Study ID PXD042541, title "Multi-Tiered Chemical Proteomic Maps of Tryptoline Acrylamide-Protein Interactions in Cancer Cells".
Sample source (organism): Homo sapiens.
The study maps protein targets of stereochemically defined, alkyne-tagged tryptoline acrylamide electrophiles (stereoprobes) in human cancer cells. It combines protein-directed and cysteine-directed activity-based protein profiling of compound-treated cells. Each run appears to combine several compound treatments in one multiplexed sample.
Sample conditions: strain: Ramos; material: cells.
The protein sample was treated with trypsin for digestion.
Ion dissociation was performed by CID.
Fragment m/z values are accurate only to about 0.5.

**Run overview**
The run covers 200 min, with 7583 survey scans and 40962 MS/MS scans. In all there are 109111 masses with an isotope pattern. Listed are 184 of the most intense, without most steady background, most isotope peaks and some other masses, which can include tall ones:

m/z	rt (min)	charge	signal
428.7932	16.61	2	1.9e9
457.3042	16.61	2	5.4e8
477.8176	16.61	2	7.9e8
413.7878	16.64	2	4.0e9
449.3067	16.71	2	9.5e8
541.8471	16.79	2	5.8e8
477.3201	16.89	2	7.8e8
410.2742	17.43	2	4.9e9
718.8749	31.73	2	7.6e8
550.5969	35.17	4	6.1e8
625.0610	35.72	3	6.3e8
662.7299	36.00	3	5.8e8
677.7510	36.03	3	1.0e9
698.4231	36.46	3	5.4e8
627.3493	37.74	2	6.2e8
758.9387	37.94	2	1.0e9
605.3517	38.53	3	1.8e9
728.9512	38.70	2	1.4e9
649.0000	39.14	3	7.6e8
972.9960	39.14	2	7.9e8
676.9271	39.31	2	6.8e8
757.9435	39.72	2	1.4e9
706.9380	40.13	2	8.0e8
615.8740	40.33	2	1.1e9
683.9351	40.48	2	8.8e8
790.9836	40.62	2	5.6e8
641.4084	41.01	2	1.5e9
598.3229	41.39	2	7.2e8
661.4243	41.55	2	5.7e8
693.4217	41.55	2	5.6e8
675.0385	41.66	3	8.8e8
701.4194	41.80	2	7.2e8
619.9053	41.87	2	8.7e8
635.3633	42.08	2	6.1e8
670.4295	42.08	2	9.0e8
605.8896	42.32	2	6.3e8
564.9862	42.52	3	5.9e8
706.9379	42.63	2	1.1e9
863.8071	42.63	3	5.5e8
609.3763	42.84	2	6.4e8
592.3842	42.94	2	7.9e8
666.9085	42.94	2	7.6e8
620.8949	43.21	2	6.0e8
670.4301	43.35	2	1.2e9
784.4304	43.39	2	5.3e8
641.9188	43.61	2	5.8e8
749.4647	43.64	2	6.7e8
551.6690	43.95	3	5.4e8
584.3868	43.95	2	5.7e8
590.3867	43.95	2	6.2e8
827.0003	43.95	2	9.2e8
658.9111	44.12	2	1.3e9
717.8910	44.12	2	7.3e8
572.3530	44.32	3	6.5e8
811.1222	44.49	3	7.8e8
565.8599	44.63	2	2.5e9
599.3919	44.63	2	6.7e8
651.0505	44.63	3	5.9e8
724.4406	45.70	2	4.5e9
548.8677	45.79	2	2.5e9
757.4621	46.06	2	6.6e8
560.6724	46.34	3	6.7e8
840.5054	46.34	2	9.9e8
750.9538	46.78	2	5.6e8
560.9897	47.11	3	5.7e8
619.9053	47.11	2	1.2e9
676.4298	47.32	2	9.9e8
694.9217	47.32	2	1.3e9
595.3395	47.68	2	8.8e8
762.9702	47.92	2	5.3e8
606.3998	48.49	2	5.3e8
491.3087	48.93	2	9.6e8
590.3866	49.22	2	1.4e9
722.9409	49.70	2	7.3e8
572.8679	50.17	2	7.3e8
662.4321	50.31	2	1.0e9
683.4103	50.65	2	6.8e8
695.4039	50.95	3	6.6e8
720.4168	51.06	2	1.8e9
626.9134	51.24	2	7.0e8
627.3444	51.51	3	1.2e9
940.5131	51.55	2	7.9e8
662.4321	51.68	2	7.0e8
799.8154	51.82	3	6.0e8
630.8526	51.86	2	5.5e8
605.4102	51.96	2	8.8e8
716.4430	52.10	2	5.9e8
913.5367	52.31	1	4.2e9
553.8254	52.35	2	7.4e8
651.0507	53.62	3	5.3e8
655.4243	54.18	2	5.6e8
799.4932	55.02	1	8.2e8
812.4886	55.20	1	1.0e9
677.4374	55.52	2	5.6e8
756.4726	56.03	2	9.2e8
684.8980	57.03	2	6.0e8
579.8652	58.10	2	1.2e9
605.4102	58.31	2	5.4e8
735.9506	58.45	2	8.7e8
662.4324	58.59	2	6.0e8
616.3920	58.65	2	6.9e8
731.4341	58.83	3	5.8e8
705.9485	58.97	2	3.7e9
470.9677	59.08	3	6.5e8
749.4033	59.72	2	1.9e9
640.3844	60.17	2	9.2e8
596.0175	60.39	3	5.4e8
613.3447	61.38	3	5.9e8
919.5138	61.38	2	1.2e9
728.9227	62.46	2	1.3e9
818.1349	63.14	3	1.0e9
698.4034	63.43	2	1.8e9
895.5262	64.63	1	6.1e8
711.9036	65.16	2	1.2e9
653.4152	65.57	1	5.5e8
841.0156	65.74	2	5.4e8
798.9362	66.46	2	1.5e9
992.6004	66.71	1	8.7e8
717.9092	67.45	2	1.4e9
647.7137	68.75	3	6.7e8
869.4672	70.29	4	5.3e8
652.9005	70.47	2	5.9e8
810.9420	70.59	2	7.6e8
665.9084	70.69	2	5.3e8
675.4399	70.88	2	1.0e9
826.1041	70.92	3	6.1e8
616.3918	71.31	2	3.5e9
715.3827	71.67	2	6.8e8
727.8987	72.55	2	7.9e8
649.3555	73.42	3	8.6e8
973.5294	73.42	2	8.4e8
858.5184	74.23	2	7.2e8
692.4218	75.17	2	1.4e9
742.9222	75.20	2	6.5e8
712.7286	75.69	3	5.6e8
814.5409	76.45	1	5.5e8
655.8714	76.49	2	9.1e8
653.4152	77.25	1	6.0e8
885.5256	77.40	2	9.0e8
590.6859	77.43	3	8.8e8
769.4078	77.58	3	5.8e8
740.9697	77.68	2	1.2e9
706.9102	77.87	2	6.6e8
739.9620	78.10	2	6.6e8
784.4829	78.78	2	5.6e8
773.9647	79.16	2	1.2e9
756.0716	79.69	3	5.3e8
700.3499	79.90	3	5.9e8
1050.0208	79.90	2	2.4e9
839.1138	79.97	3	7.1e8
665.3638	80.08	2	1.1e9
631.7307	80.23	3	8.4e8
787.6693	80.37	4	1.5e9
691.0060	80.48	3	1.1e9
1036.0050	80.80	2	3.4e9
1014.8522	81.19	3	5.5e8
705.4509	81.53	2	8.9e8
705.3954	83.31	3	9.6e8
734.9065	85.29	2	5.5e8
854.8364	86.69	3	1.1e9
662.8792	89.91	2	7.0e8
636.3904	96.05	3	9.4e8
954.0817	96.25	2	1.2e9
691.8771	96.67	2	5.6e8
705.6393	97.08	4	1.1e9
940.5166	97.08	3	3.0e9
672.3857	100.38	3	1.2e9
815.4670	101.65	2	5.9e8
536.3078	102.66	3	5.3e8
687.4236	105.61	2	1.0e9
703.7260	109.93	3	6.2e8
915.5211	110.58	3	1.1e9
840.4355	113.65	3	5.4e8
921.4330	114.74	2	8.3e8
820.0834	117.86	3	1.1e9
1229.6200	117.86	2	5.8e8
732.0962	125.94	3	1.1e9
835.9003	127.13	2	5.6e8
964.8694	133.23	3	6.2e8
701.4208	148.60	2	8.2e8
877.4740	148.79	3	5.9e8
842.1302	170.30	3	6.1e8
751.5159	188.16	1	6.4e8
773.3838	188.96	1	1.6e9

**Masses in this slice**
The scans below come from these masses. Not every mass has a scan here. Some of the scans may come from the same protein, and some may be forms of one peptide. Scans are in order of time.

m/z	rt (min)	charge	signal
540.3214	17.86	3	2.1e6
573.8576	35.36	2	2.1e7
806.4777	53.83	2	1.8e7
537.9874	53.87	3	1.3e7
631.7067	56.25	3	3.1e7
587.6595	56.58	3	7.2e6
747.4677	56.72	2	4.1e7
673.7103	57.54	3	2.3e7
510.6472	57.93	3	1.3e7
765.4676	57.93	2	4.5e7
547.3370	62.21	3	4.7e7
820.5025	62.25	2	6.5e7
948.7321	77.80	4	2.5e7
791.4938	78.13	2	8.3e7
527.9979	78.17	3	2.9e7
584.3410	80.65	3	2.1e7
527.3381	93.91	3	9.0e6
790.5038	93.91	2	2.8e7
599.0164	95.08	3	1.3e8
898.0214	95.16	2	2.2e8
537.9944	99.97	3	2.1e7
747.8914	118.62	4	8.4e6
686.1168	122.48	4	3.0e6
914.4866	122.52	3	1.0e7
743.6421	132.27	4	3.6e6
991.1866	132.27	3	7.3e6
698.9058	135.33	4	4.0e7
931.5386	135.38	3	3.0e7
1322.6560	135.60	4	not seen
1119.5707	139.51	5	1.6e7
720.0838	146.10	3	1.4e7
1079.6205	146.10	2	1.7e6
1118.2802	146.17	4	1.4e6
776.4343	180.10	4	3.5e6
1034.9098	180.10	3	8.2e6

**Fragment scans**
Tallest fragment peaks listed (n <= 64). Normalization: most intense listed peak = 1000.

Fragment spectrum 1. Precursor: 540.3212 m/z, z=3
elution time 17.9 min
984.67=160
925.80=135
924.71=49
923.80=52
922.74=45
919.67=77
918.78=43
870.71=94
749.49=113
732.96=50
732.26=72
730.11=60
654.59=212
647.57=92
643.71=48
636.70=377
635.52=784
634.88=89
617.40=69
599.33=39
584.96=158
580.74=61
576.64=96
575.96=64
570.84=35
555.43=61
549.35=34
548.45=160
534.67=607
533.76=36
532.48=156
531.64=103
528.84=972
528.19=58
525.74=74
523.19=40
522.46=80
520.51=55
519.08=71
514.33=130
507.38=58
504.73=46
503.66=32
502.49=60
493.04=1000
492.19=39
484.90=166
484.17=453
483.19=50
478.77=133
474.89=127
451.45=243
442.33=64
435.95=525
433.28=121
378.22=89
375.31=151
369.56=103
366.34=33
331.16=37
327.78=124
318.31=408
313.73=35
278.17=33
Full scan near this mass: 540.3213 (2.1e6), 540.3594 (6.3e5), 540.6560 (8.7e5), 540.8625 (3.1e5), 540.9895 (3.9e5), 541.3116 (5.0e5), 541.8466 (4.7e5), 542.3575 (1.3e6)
Peptide call: [TMTpro]-HLVTDNPSK[TMTpro] (99%)
Peak labels: y1 451.45, y3 635.52, y3++ 318.31, y4 749.49, y4++ 375.31, b1 442.33, b2 555.43, b3 654.59, b3++ 327.78, b4++ 378.22, b5 870.71, b5++ 435.95, b6 984.67, b6++ 493.04, b8++ 584.96, y2-H2O 520.51, b4-H2O++ 369.56, b7-H2O++ 532.48, p-H2O+++ 534.67, y3 isotope 636.70

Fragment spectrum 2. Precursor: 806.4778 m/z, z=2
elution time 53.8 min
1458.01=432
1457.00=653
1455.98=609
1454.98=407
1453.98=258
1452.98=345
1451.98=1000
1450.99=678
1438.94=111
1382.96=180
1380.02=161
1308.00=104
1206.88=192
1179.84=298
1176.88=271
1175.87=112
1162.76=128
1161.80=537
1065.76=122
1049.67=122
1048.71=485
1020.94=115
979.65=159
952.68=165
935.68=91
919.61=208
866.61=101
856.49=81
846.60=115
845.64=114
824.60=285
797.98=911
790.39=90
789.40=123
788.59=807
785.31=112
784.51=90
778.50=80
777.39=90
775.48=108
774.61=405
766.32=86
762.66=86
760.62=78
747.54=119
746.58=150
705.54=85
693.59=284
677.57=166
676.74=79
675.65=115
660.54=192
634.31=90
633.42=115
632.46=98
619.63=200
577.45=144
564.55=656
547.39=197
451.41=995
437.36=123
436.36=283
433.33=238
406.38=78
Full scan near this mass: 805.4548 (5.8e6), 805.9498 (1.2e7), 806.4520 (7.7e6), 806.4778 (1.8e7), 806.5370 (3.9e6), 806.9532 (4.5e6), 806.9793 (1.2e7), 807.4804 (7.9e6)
Peptide call: [TMTpro]-QNLQMEIK[TMTpro] (99%)
Peak labels: y1 451.41, y2 564.55, y3 693.59, y4 824.60, y5 952.68, y6 1065.76, y7 1179.84, b1 433.33, b2 547.39, b3 660.54, b4 788.59, b5 919.61, b6 1048.71, b7 1161.80, y5-NH3 935.68, a3 632.46, a4 760.62, b4 isotope 789.40, b6 isotope 1049.67

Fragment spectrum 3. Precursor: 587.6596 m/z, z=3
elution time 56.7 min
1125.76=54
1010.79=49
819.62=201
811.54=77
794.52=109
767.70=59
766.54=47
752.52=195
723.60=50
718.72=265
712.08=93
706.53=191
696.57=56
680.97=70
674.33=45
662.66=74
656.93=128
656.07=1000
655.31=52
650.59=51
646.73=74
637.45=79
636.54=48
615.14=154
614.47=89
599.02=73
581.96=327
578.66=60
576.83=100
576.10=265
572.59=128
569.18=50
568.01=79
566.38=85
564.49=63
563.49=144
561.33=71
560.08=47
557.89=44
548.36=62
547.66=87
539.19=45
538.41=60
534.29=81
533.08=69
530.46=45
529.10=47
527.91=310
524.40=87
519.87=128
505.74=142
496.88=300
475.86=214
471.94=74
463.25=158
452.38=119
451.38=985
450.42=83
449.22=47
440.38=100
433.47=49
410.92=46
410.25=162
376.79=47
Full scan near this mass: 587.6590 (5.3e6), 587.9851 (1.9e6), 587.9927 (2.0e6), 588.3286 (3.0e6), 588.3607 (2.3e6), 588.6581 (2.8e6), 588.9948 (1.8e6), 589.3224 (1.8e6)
Peptide call: [TMTpro]-QSSVLMDNMK[TMTpro] (99%)
Peak labels: y1 451.38, y3 696.57, y4 811.54, y5++ 471.94, y6++ 527.91, b4 706.53, b5 819.62, b5++ 410.25, b6++ 475.86, b9++ 656.07, y4-NH3 794.52, b7-H2O++ 524.40, p-H2O+++ 581.96, y1 isotope 452.38

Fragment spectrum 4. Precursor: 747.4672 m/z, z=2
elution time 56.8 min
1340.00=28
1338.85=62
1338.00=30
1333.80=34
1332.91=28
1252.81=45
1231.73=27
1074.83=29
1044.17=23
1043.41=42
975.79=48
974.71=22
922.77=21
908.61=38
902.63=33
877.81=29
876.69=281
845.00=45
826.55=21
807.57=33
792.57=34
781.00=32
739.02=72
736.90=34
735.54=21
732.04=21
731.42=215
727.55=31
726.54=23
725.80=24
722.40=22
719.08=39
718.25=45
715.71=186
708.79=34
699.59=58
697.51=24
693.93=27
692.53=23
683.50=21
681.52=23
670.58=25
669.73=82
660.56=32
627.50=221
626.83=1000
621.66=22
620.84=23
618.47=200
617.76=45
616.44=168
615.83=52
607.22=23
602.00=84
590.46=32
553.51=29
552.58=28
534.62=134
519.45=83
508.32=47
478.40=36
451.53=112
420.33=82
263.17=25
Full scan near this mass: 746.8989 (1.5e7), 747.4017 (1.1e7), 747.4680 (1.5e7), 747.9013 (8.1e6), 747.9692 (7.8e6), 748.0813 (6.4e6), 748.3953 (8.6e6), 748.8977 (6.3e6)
Peptide call: [TMTpro]-DVVPTNLK[TMTpro] (90%)
Peak labels: y1 451.53, y5 876.69, y6 975.79, y7 1074.83, b1 420.33, b2 519.45, b3 618.47, b4 715.71, y3-H2O 660.56, b4-H2O 697.51, a3 590.46, a6 902.63, y5 isotope 877.81

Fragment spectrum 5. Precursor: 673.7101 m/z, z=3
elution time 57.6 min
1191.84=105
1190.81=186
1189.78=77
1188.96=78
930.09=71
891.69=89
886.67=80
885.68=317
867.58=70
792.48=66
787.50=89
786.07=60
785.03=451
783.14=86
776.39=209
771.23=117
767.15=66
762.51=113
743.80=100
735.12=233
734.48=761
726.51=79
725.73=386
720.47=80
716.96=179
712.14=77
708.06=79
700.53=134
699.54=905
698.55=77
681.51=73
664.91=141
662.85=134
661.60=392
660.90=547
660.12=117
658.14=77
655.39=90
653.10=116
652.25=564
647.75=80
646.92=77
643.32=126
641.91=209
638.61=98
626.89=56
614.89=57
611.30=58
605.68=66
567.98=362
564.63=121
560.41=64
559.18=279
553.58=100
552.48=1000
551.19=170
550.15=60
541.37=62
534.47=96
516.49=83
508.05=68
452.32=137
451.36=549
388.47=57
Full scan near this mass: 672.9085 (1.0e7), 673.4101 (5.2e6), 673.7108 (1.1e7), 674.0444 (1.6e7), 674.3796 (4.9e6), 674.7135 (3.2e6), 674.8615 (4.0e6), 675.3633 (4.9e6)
Peptide call: TK[TMTpro]EEVNEWFTK[TMTpro] (99%)
Peak labels: y1 451.36, y2 552.48, y3 699.54, y4 885.68, y5++ 508.05, y9++ 743.80, b2 534.47, b4 792.48, b5 891.69, b7++ 567.98, b8++ 660.90, b9++ 734.48, b10++ 785.03, y3-H2O 681.51, y4-H2O 867.58, b2-H2O 516.49, b9-H2O++ 725.73, y1 isotope 452.32, y2 isotope 553.58, y3 isotope 700.53, y4 isotope 886.67

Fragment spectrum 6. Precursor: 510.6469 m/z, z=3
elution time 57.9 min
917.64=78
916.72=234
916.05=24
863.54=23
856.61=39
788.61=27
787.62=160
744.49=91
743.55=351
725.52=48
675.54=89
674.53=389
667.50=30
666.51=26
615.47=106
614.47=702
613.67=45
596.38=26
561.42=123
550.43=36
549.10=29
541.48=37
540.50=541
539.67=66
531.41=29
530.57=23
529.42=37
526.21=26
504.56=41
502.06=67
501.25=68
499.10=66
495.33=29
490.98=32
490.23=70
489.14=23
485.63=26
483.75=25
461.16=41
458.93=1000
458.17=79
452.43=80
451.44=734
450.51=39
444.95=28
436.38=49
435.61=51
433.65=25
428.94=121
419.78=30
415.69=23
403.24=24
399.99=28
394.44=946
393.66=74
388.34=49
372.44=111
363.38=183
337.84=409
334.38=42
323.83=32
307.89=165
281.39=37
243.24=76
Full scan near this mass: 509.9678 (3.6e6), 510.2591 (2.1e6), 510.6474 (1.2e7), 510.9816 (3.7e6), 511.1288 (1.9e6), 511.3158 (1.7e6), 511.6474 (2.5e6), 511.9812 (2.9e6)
Peptide call: [TMTpro]-QQLLEYK[TMTpro] (99%)
Peak labels: y1 451.44, y2 614.47, y2++ 307.89, y3 743.55, y3++ 372.44, y4 856.61, y4++ 428.94, b2 561.42, b3 674.53, b3++ 337.84, b4 787.62, b4++ 394.44, b5 916.72, b5++ 458.93, b6++ 540.50, y3-H2O 725.52, y1 isotope 452.43, y2 isotope 615.47, b3 isotope 675.54, y3 isotope 744.49, b4 isotope 788.61, b5 isotope 917.64

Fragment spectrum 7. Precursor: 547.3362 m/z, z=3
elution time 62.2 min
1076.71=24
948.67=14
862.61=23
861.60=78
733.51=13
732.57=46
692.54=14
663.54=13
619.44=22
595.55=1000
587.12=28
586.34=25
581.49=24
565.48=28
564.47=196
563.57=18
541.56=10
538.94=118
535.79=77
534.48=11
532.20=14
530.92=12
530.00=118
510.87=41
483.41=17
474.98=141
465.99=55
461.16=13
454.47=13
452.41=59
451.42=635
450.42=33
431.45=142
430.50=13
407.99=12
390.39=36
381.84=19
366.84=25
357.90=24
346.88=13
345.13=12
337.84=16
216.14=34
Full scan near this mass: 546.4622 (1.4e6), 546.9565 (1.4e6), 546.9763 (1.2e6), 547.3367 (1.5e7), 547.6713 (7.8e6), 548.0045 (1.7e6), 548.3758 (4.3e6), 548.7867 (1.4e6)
Peptide call: [TMTpro]-NLSLESQIK[TMTpro] (99%)
Peak labels: y1 451.42, y2 564.47, y4++ 390.39, b3 619.44, b4 732.57, b4++ 366.84, b5 861.60, b5++ 431.45, b6++ 474.98, b7 1076.71, b7++ 538.94, b8++ 595.55, b4-H2O++ 357.90, b6-H2O++ 465.99, b7-H2O++ 530.00, b8-H2O++ 586.34, y1 isotope 452.41, y2 isotope 565.48, b4 isotope 733.51, b5 isotope 862.61

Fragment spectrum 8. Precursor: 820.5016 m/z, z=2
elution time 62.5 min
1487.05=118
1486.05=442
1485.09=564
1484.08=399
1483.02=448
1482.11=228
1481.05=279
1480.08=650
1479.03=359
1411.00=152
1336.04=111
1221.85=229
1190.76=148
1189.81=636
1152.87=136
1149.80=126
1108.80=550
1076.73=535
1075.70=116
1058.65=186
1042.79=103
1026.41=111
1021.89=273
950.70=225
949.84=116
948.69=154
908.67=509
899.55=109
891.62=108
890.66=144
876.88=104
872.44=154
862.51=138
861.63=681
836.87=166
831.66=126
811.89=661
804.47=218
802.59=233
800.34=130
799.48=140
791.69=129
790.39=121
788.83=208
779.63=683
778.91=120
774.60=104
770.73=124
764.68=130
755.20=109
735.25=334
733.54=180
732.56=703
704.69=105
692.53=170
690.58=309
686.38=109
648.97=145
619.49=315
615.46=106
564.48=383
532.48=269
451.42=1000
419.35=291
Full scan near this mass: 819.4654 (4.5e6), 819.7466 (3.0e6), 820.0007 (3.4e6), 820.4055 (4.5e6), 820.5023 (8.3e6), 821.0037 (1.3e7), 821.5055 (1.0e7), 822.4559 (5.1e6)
The same neutral mass as scan 7, in a different charge state and at about the same time. The peaks in common include that scan's b3, b4, b5, b7, y1 and y2.
Peptide call: [TMTpro]-NLSLESQIK[TMTpro] (99%)
Peak labels: y1 451.42, y2 564.48, y3 692.53, y4 779.63, y5 908.67, y6 1021.89, y7 1108.80, y8 1221.85, b1 419.35, b2 532.48, b3 619.49, b4 732.56, b5 861.63, b6 948.69, b7 1076.73, b8 1189.81, y5-H2O 890.66, b7-H2O 1058.65, p-H2O++ 811.89, b4 isotope 733.54, b5 isotope 862.51, b6 isotope 949.84, b8 isotope 1190.76

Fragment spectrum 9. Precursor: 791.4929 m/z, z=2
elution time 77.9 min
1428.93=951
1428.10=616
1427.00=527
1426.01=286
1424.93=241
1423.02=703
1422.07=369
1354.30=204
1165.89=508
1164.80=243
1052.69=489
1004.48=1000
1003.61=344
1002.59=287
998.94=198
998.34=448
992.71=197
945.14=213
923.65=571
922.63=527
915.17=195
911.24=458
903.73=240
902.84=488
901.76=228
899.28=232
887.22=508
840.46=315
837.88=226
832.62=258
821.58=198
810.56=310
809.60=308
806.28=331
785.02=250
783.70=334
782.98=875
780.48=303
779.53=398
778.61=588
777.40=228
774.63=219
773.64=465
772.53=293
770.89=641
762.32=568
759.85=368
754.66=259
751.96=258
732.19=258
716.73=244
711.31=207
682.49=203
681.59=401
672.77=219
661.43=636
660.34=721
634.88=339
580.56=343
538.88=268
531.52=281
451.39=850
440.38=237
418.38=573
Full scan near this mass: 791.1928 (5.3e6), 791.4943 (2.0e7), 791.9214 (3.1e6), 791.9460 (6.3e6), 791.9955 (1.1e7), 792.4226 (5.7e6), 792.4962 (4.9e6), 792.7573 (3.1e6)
Peptide call: [TMTpro]-LLEIQTEK[TMTpro] (99%)
Peak labels: y1 451.39, y2 580.56, y3 681.59, y4 809.60, y5 922.63, y7 1164.80, b1 418.38, b2 531.52, b3 660.34, b4 773.64, b5 901.76, b6 1002.59, y3 isotope 682.49, b4 isotope 774.63

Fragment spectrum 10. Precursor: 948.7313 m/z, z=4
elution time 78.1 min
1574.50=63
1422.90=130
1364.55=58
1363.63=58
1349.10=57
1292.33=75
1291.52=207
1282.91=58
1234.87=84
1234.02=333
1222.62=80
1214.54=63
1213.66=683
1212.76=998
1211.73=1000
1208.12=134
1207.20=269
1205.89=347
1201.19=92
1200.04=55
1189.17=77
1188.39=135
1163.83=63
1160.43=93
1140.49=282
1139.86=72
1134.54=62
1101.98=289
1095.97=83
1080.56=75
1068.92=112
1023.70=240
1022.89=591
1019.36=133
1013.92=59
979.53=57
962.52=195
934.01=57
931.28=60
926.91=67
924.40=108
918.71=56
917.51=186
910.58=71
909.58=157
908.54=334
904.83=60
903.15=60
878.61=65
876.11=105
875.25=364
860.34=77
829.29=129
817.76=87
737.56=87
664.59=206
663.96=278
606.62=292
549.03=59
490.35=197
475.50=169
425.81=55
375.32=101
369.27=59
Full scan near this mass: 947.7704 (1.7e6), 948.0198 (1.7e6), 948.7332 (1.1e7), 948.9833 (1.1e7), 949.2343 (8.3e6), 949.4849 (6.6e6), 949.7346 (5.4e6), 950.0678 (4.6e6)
Peptide call: [TMTpro]-K[TMTpro]LVFDDFC[Carbamidomethyl]DSSNVSNK[TMTpro]DSSEDDISR (99%)
Peak labels: y3 375.32, y4 490.35, y8 908.54, y12++ 829.29, y13++ 878.61, y16++ 1022.89, y19++ 1234.02, y20++ 1291.52, b1 737.56, b1++ 369.27, b2++ 425.81, b3++ 475.50, b4++ 549.03, b5 1211.73, b5++ 606.62, b6++ 663.96, b8++ 817.76, b9++ 875.25, b21+++ 1101.98, b12++ or y24+++ 1019.36, b13++ or a4 1068.92, y18++ or b15-H2O++ 1160.43, y8 isotope 909.58

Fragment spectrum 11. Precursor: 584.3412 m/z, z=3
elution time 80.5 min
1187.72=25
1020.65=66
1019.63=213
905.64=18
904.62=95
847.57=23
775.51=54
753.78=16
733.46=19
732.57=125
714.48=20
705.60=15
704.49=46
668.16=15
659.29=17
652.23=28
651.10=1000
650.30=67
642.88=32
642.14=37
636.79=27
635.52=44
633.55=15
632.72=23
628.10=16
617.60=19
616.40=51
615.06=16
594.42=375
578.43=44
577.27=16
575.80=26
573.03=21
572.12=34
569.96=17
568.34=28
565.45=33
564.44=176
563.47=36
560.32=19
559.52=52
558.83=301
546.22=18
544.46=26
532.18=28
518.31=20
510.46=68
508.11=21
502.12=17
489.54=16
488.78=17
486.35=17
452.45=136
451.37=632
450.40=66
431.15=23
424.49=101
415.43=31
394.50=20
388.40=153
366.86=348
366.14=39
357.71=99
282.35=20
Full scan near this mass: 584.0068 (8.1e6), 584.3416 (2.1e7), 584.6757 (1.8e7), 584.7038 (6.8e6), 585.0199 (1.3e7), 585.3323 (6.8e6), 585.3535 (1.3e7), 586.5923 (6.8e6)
Peptide call: [TMTpro]-VNWAEDPALK[TMTpro] (99%)
Peak labels: y1 451.37, y2 564.44, y3 635.52, y4 732.57, y4++ 366.86, y5 847.57, y5++ 424.49, b3 704.49, b4 775.51, b4++ 388.40, b5 904.62, b6 1019.63, b6++ 510.46, b7++ 558.83, b8 1187.72, b8++ 594.42, b9++ 651.10, y4-H2O 714.48, y5-H2O++ 415.43, y1 isotope 452.45, y2 isotope 565.45, b3 isotope 705.60, y4 isotope 733.46, b5 isotope 905.64, b6 isotope 1020.65

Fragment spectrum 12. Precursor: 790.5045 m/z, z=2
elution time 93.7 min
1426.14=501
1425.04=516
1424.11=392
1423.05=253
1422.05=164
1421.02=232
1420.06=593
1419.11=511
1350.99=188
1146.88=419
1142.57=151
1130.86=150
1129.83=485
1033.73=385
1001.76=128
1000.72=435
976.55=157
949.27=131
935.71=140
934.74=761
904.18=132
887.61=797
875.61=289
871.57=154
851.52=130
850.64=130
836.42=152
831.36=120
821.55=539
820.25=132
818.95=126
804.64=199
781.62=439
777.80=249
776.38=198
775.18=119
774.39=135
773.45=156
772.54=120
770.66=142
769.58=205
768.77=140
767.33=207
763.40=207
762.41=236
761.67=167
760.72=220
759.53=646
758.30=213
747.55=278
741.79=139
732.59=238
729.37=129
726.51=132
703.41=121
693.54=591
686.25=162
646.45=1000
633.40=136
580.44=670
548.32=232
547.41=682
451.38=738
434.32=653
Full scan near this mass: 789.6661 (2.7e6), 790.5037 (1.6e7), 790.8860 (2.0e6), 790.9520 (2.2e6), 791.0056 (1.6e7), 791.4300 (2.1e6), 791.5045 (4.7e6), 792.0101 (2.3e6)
Peptide call: [TMTpro]-EIVLQLEK[TMTpro] (99%)
Peak labels: y1 451.38, y2 580.44, y3 693.54, y4 821.55, y5 934.74, y6 1033.73, y7 1146.88, b1 434.32, b2 547.41, b3 646.45, b4 759.53, b5 887.61, b6 1000.72, b7 1129.83, p-H2O++ 781.62, b2 isotope 548.32, b4 isotope 760.72, y5 isotope 935.71, b6 isotope 1001.76, b7 isotope 1130.86

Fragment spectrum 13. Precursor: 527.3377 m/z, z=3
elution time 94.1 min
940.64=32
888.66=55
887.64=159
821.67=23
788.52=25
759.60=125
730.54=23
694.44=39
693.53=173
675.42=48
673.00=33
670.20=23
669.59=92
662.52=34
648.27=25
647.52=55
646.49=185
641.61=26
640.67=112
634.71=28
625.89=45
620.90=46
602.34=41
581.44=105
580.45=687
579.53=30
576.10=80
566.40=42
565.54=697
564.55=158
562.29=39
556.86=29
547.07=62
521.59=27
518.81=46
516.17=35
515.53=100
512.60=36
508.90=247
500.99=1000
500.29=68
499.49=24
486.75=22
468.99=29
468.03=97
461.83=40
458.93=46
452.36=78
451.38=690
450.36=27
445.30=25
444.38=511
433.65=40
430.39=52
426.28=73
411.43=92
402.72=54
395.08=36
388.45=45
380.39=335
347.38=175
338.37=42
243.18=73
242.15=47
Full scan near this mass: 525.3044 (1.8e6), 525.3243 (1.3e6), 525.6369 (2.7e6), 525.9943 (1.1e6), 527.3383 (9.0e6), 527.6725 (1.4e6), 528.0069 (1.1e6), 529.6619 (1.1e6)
Same neutral mass as scan 12, in a different charge state and at about the same time. The peaks in common include scan 12's b3, b4, b5, y1, y2, y3 and y4.
Peptide call: [TMTpro]-EIVLQLEK[TMTpro] (99%)
Peak labels: y1 451.38, y2 580.45, y3 693.53, y3++ 347.38, y4 821.67, y4++ 411.43, y5++ 468.03, b3 646.49, b4 759.60, b4++ 380.39, b5 887.64, b5++ 444.38, b6++ 500.99, b7++ 565.54, y1 isotope 452.36, y2 isotope 581.44, b3 isotope 647.52, y3 isotope 694.44, b5 isotope 888.66

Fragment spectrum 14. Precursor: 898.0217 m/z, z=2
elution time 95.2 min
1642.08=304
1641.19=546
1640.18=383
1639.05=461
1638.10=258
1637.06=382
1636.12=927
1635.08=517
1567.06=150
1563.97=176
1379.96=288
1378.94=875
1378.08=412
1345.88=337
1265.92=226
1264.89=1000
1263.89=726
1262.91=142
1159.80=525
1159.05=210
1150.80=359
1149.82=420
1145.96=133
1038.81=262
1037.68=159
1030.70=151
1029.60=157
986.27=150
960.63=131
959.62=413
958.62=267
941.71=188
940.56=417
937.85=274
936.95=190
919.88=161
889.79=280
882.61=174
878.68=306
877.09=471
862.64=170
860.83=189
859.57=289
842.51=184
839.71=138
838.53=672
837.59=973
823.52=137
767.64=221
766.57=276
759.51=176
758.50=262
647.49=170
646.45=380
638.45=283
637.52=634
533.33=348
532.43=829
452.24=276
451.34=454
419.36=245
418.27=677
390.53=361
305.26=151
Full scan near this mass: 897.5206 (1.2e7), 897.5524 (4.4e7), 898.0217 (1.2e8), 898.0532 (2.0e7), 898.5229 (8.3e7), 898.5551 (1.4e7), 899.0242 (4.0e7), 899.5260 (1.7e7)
Peptide call: [TMTpro]-INPETVAEWK[TMTpro] (99%)
Peak labels: y1 451.34, y2 637.52, y3 766.57, y4 837.59, y6 1037.68, y8 1263.89, y9 1378.08, b1 418.27, b2 532.43, b4 758.50, b5 859.57, b6 958.62, b7 1029.60, b5-NH3 842.51, b6-H2O 940.56, a1 390.53, b1 isotope 419.36, b2 isotope 533.33, y2 isotope 638.45, y4 isotope 838.53

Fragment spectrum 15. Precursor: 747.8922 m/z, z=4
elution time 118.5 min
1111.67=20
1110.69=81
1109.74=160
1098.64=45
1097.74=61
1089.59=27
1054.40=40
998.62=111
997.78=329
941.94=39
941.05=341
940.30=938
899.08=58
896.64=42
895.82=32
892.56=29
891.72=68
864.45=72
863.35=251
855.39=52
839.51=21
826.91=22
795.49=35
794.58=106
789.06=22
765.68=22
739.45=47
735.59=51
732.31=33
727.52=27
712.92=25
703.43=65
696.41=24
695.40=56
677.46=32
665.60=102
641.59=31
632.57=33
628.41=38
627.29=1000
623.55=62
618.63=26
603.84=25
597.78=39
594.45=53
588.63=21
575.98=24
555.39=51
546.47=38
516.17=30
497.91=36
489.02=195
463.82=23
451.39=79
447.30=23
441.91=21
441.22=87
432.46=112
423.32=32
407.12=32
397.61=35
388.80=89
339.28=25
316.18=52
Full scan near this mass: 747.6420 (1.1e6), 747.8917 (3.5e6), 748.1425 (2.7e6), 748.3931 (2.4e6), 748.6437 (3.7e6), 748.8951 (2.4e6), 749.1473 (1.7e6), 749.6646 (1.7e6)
Peptide call: [TMTpro]-AAFTVSLDPGPLEQFPHSM[Oxidation]EPQLR as its M+1 isotope (80%)
Peak labels: y14++ 863.35, y15++ 891.72, y16++ 940.30, y16+++ 627.29, y17++ 997.78, y17+++ 665.60, y19++ 1097.74, b2 447.30, b3 594.45, b4 695.40, b5 794.58, b8 1109.74, b4-H2O 677.46, b4 isotope 696.41, b5 isotope 795.49

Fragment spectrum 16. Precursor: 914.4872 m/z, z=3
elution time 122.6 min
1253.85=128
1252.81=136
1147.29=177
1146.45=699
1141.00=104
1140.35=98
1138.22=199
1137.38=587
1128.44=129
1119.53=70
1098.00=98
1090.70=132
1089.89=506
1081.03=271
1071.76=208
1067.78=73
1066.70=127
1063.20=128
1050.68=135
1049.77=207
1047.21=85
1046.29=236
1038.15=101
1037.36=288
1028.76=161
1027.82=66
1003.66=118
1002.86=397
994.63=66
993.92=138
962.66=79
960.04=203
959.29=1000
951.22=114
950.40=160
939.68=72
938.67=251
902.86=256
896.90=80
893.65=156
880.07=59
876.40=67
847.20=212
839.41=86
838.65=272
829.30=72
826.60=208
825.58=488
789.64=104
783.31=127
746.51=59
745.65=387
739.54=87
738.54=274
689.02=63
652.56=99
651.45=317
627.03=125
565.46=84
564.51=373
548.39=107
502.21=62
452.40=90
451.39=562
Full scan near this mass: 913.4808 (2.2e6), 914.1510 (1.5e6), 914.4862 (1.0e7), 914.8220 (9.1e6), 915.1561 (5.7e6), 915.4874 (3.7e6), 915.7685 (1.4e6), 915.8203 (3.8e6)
Peptide call: K[TMTpro]DPTGMDPDDIWQLSSSLK[TMTpro] (90%); else [TMTpro]-KDPTGMDPDDIWQLSSSLK[TMTpro] (10%)
Positional isomers that this scan does not fully resolve.
Peak labels (best match): y1 451.39, y2 564.51, y3 651.45, y4 738.54, y5 825.58, y6 938.67, y7 1066.70, y8 1252.81, y8++ 627.03, y12++ 847.20, b2 548.39, b4 746.51, b10++ 689.02, b11++ 745.65, b12++ 838.65, b14++ 959.29, b15++ 1002.86, b16++ 1046.29, b17++ 1089.89, b18++ 1146.45, y11-H2O++ 789.64, b13-H2O++ 893.65, b18-H2O++ 1137.38, y1 isotope 452.40, y2 isotope 565.46, y3 isotope 652.56, y4 isotope 739.54, y5 isotope 826.60, y6 isotope 939.68, y7 isotope 1067.78, y8 isotope 1253.85

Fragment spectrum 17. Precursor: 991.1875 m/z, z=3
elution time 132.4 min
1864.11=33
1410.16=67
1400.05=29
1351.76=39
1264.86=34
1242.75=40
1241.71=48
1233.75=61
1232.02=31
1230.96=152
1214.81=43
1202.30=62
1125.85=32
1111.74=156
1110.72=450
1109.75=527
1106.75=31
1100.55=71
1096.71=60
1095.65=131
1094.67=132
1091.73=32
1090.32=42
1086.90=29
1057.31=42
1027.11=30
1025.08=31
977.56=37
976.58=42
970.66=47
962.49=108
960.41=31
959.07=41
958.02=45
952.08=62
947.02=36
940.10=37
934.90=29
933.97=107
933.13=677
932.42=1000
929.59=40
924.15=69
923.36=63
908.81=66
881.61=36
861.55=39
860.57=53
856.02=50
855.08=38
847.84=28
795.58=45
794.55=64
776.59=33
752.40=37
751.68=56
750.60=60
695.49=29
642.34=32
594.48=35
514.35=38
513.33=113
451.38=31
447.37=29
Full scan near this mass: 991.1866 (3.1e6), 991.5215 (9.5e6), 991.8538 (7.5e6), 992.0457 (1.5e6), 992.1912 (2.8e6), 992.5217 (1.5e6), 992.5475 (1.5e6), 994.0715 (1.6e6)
Peptide call: [TMTpro]-AAFTVSLDPGPLEQFPHSMEPQLR (99%)
Peak labels: y4 513.33, y5 642.34, y7 860.57, y9 1094.67, y10 1241.71, y14++ 855.08, y16++ 932.42, b2 447.37, b3 594.48, b4 695.49, b5 794.55, b6 881.61, b8 1109.75, y11-H2O 1351.76, b5-H2O 776.59, y4 isotope 514.35, b8 isotope 1110.72, y10 isotope 1242.75

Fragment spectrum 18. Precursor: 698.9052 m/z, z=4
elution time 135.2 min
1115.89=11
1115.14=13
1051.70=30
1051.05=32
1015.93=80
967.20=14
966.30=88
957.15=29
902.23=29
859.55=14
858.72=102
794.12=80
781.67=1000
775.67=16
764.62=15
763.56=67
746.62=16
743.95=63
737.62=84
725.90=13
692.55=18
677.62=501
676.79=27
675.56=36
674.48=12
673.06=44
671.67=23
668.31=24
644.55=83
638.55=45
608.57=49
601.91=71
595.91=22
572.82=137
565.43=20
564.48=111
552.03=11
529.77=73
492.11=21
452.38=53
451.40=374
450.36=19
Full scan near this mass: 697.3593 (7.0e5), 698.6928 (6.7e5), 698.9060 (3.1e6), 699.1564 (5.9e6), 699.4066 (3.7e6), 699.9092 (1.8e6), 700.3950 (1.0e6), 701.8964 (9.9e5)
Peptide call: [TMTpro]-SDK[TMTpro]YIEELESQVAQLK[TMTpro] (99%)
Peak labels: y1 451.40, y2 564.48, y4 763.56, b5++ 608.57, b6++ 673.06, b7++ 737.62, b8++ 794.12, b9++ 858.72, b10++ 902.23, b11++ 966.30, b12++ 1015.93, b13++ 1051.05, y3-NH3 675.56, b11-H2O++ 957.15, y1 isotope 452.38, y2 isotope 565.43, y4 isotope 764.62

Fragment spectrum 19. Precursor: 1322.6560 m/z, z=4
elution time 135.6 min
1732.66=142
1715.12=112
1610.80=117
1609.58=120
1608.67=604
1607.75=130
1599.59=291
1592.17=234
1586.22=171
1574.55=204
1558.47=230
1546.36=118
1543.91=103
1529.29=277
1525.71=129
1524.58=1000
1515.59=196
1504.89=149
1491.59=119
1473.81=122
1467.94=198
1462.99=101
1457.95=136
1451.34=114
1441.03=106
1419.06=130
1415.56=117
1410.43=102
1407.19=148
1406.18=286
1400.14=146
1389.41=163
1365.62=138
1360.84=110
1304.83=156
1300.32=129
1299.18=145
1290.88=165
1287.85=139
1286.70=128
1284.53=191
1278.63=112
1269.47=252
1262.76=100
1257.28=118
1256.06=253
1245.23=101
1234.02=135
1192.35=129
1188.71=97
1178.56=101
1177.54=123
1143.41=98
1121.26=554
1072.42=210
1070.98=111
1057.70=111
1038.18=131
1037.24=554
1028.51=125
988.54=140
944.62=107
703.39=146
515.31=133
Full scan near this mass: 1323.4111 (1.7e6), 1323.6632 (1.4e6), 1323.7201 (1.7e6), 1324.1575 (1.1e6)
Peptide call: EWGNK[TMTpro]PSDC[Carbamidomethyl]VPYK[TMTpro]DEELYDLPAPC[Carbamidomethyl]TPLSLSC[Carbamidomethyl]LQLSTPENR (90%)
Peak labels: y4 515.31, y6 703.39, y8 944.62, y9 1057.70, y11 1304.83, y13 1504.89, y15 1715.12, y18++ 1037.24, y20++ 1121.26, y21++ 1177.54, b14++ 1143.41, b18++ 1410.43, b19++ 1467.94, b20++ 1524.58, b22++ 1608.67, b35+++ 1558.47, b36+++ 1592.17, y11-H2O 1286.70, b22-H2O++ 1599.59, y17++ or a6 988.54

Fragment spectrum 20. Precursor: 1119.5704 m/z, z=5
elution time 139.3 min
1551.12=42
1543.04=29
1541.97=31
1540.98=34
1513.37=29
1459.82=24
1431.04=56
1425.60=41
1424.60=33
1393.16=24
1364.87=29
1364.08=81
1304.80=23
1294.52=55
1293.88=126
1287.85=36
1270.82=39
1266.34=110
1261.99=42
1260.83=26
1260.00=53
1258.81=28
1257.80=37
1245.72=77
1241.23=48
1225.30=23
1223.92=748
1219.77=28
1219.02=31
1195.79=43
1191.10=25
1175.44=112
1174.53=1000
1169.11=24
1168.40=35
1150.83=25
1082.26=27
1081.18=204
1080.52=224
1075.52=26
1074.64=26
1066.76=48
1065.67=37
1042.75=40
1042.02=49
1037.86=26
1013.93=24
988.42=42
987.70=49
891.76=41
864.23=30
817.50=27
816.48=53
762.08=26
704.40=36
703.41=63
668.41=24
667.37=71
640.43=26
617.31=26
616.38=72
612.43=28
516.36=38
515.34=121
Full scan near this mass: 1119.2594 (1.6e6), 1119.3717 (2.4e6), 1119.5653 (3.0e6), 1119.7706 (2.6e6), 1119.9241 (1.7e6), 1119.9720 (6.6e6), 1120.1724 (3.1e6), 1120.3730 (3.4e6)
Peptide call: [TMTpro]-EWGNK[TMTpro]PSDC[Carbamidomethyl]VPYK[TMTpro]DEELYDLPAPC[Carbamidomethyl]TPLSLSC[Carbamidomethyl]LQLSTPENR as its M+2 isotope (75%); else [TMTpro]-EWGN[Deamidated]K[TMTpro]PSDC[Carbamidomethyl]VPYK[TMTpro]DEELYDLPAPC[Carbamidomethyl]TPLSLSC[Carbamidomethyl]LQLSTPENR as its M+1 isotope (5%); else [TMTpro]-EWGNK[TMTpro]PSDC[Carbamidomethyl]VPYK[TMTpro]DEELYDLPAPC[Carbamidomethyl]TPLSLSC[Carbamidomethyl]LQ[Deamidated]LSTPENR as its M+1 isotope (5%)
Either deamidation, or the instrument picked a heavier isotope.
Peak labels (best match): y4 515.34, y5 616.38, y6 703.41, y7 816.48, y11 1304.80, b5 1223.92, b5++ 612.43, a5 1195.79, y4 isotope 516.36, y5 isotope 617.31, y6 isotope 704.40, y7 isotope 817.50

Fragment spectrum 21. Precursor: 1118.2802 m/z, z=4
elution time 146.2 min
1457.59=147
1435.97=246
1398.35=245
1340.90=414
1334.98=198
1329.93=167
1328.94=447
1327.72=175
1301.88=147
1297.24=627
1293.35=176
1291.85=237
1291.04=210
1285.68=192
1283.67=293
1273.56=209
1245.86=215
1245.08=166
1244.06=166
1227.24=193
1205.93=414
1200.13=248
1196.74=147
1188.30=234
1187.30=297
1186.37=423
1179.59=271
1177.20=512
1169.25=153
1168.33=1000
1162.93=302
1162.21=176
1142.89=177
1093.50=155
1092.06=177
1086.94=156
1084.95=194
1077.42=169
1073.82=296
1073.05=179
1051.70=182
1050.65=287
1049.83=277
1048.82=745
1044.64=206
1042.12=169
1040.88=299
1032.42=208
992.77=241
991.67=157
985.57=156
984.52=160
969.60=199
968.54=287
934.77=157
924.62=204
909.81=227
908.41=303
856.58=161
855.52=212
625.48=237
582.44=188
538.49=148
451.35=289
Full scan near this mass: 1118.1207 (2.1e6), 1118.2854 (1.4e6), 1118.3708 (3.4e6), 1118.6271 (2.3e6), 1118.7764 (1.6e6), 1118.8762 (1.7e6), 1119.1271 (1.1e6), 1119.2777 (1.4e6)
Peptide call: [TMTpro]-TGFWDC[Carbamidomethyl]C[Carbamidomethyl]STSYAQNLDFESSEGNTIANSVGEISSK[TMTpro] (60%)
Peak labels: y1 451.35, y2 538.49, y3 625.48, y6 924.62, y17++ 992.77, y22++ 1301.88, b18++ 1244.06, a3 582.44

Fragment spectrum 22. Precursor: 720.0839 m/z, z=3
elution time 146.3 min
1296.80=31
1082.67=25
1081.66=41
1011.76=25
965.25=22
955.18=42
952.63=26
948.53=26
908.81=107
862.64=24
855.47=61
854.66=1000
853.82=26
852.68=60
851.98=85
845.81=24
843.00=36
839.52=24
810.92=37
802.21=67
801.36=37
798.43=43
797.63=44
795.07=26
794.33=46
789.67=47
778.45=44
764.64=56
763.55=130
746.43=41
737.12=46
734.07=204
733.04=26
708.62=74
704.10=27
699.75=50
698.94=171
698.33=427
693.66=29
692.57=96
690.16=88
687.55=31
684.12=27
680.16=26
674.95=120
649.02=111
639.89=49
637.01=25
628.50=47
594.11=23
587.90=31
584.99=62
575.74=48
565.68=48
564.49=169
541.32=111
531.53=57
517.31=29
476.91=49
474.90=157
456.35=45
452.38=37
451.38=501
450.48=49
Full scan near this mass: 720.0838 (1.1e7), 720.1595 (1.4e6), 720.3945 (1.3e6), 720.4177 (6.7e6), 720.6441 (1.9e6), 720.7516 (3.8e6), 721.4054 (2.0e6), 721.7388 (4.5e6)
Compared with scan 18, the neutral mass is about 634.36 Da lighter. Shared peaks include that scan's y1, y2 and y4. Moved by the same mass, divided by the ion's charge: that scan's b9++ to 541.32 (b6++ here), b11++ to 649.02 (b8++ here), b12++ to 698.33 (b9++ here), b13++ to 734.07 (b10++ here).
Peptide call: [TMTpro]-YIEELESQVAQLK[TMTpro] (99%)
Peak labels: y1 451.38, y2 564.49, y3 692.57, y4 763.55, y5 862.64, b4 839.52, b5 952.63, b6 1081.66, b6++ 541.32, b8 1296.80, b8++ 649.02, b9++ 698.33, b10++ 734.07, b12++ 854.66, y1 isotope 452.38, y2 isotope 565.68, y3 isotope 693.66, y4 isotope 764.64, b6 isotope 1082.67

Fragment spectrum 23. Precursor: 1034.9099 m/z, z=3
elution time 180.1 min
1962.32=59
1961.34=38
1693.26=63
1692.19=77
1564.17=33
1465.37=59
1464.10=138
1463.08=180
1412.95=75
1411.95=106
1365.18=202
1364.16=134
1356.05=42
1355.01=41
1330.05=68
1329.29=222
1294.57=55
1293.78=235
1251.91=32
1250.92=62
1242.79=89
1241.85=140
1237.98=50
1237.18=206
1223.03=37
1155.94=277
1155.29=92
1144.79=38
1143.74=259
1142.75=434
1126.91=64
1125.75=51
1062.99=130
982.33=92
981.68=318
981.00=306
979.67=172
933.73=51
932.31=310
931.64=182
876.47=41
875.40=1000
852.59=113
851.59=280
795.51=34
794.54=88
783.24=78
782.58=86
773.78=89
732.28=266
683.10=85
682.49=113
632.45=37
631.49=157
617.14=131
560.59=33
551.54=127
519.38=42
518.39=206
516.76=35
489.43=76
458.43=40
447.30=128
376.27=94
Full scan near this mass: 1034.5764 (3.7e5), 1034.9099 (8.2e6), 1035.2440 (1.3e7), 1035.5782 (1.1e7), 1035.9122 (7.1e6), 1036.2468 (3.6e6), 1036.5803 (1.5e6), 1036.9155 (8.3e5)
Peptide call: [TMTpro]-ALPFSLVSMLVTQGLVYQGYLAANSR (99%)
Peak labels: y3 376.27, y4 447.30, y5 518.39, y6 631.49, y7 794.54, y8 851.59, y9 979.67, y10 1142.75, y11 1241.85, y12 1355.01, y13 1411.95, b2 489.43, b6 933.73, b8++ 560.59, b9 1250.92, b11 1463.08, b11++ 732.28, b12 1564.17, b12++ 782.58, b13 1692.19, b14++ 875.40, b15++ 931.64, b16 1961.34, b16++ 981.00, b17++ 1062.99, b18++ 1126.91, b19++ 1155.29, y10-NH3 1125.75, y5 isotope 519.38, y6 isotope 632.45, y7 isotope 795.51, y8 isotope 852.59, y10 isotope 1143.74, y11 isotope 1242.79, b9 isotope 1251.91, y13 isotope 1412.95, b11 isotope 1464.10, b13 isotope 1693.26

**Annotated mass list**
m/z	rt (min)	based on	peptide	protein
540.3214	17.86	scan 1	[TMTpro]-HLVTDNPSK[TMTpro]	OBI1
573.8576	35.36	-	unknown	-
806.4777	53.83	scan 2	[TMTpro]-QNLQMEIK[TMTpro]	CENPH
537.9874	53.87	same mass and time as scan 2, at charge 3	[TMTpro]-QNLQMEIK[TMTpro]	CENPH
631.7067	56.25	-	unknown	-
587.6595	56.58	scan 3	[TMTpro]-QSSVLMDNMK[TMTpro]	CENPH
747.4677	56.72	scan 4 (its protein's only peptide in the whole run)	[TMTpro]-DVVPTNLK[TMTpro]	ORC1 (rests on one peptide)
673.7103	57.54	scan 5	TK[TMTpro]EEVNEWFTK[TMTpro]	MRTO4
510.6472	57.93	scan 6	[TMTpro]-QQLLEYK[TMTpro]	CENPH (or a close relative)
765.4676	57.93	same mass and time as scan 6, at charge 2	[TMTpro]-QQLLEYK[TMTpro]	CENPH (or a close relative)
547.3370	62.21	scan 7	[TMTpro]-NLSLESQIK[TMTpro]	OBI1
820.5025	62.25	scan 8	[TMTpro]-NLSLESQIK[TMTpro]	OBI1
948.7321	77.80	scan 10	[TMTpro]-K[TMTpro]LVFDDFC[Carbamidomethyl]DSSNVSNK[TMTpro]DSSEDDISR	OBI1
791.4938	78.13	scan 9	[TMTpro]-LLEIQTEK[TMTpro]	CENPH
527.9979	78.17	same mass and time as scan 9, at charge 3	[TMTpro]-LLEIQTEK[TMTpro]	CENPH
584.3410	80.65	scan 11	[TMTpro]-VNWAEDPALK[TMTpro]	CENPH
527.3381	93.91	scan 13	[TMTpro]-EIVLQLEK[TMTpro]	CENPH
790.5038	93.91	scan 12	[TMTpro]-EIVLQLEK[TMTpro]	CENPH
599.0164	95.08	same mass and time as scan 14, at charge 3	[TMTpro]-INPETVAEWK[TMTpro]	OBI1
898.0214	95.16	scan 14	[TMTpro]-INPETVAEWK[TMTpro]	OBI1
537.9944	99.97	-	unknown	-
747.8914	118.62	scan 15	[TMTpro]-AAFTVSLDPGPLEQFPHSM[Oxidation]EPQLR as its M+1 isotope (uncertain)	MRTO4, if the peptide is right
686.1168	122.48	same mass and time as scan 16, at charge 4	K[TMTpro]DPTGMDPDDIWQLSSSLK[TMTpro] (site uncertain)	SPCS2
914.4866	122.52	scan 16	K[TMTpro]DPTGMDPDDIWQLSSSLK[TMTpro] (site uncertain)	SPCS2
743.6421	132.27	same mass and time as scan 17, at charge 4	[TMTpro]-AAFTVSLDPGPLEQFPHSMEPQLR	MRTO4
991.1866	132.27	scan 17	[TMTpro]-AAFTVSLDPGPLEQFPHSMEPQLR	MRTO4
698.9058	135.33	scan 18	[TMTpro]-SDK[TMTpro]YIEELESQVAQLK[TMTpro]	OBI1
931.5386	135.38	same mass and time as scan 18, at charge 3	[TMTpro]-SDK[TMTpro]YIEELESQVAQLK[TMTpro]	OBI1
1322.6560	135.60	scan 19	EWGNK[TMTpro]PSDC[Carbamidomethyl]VPYK[TMTpro]DEELYDLPAPC[Carbamidomethyl]TPLSLSC[Carbamidomethyl]LQLSTPENR	OBI1
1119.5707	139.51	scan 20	[TMTpro]-EWGNK[TMTpro]PSDC[Carbamidomethyl]VPYK[TMTpro]DEELYDLPAPC[Carbamidomethyl]TPLSLSC[Carbamidomethyl]LQLSTPENR as its M+2 isotope (uncertain)	OBI1
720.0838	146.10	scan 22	[TMTpro]-YIEELESQVAQLK[TMTpro]	OBI1
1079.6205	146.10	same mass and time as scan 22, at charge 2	[TMTpro]-YIEELESQVAQLK[TMTpro]	OBI1
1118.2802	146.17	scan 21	[TMTpro]-TGFWDC[Carbamidomethyl]C[Carbamidomethyl]STSYAQNLDFESSEGNTIANSVGEISSK[TMTpro] (uncertain)	OBI1, if the peptide is right
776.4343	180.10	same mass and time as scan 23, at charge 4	[TMTpro]-ALPFSLVSMLVTQGLVYQGYLAANSR	OCIAD2
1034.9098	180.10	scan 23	[TMTpro]-ALPFSLVSMLVTQGLVYQGYLAANSR	OCIAD2

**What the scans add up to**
- Scans 1, 7, 8, 10, 14, 18, 19, 20 and 22: 7 peptides of ORC ubiquitin ligase 1 (OBI1, Q5W0B1). These scans cover residues 117-125, 143-161, 243-258, 367-406 and 425-449 of its 726 residues. Scan 21 may belong here too.
- Scans 2, 3, 6, 9, 11, 12 and 13: 6 peptides of Centromere protein H (CENPH, Q9H3R5). These scans cover residues 52-58, 122-131, 172-179, 200-207 and 225-242 of its 247 residues. 1 of the peptides could also come from a close relative.
- Scans 5 and 17: 2 peptides of mRNA turnover protein 4 homolog (MRTO4, Q9UKD2). These scans cover residues 108-118 and 131-154 of its 239 residues. Scan 15 may belong here too.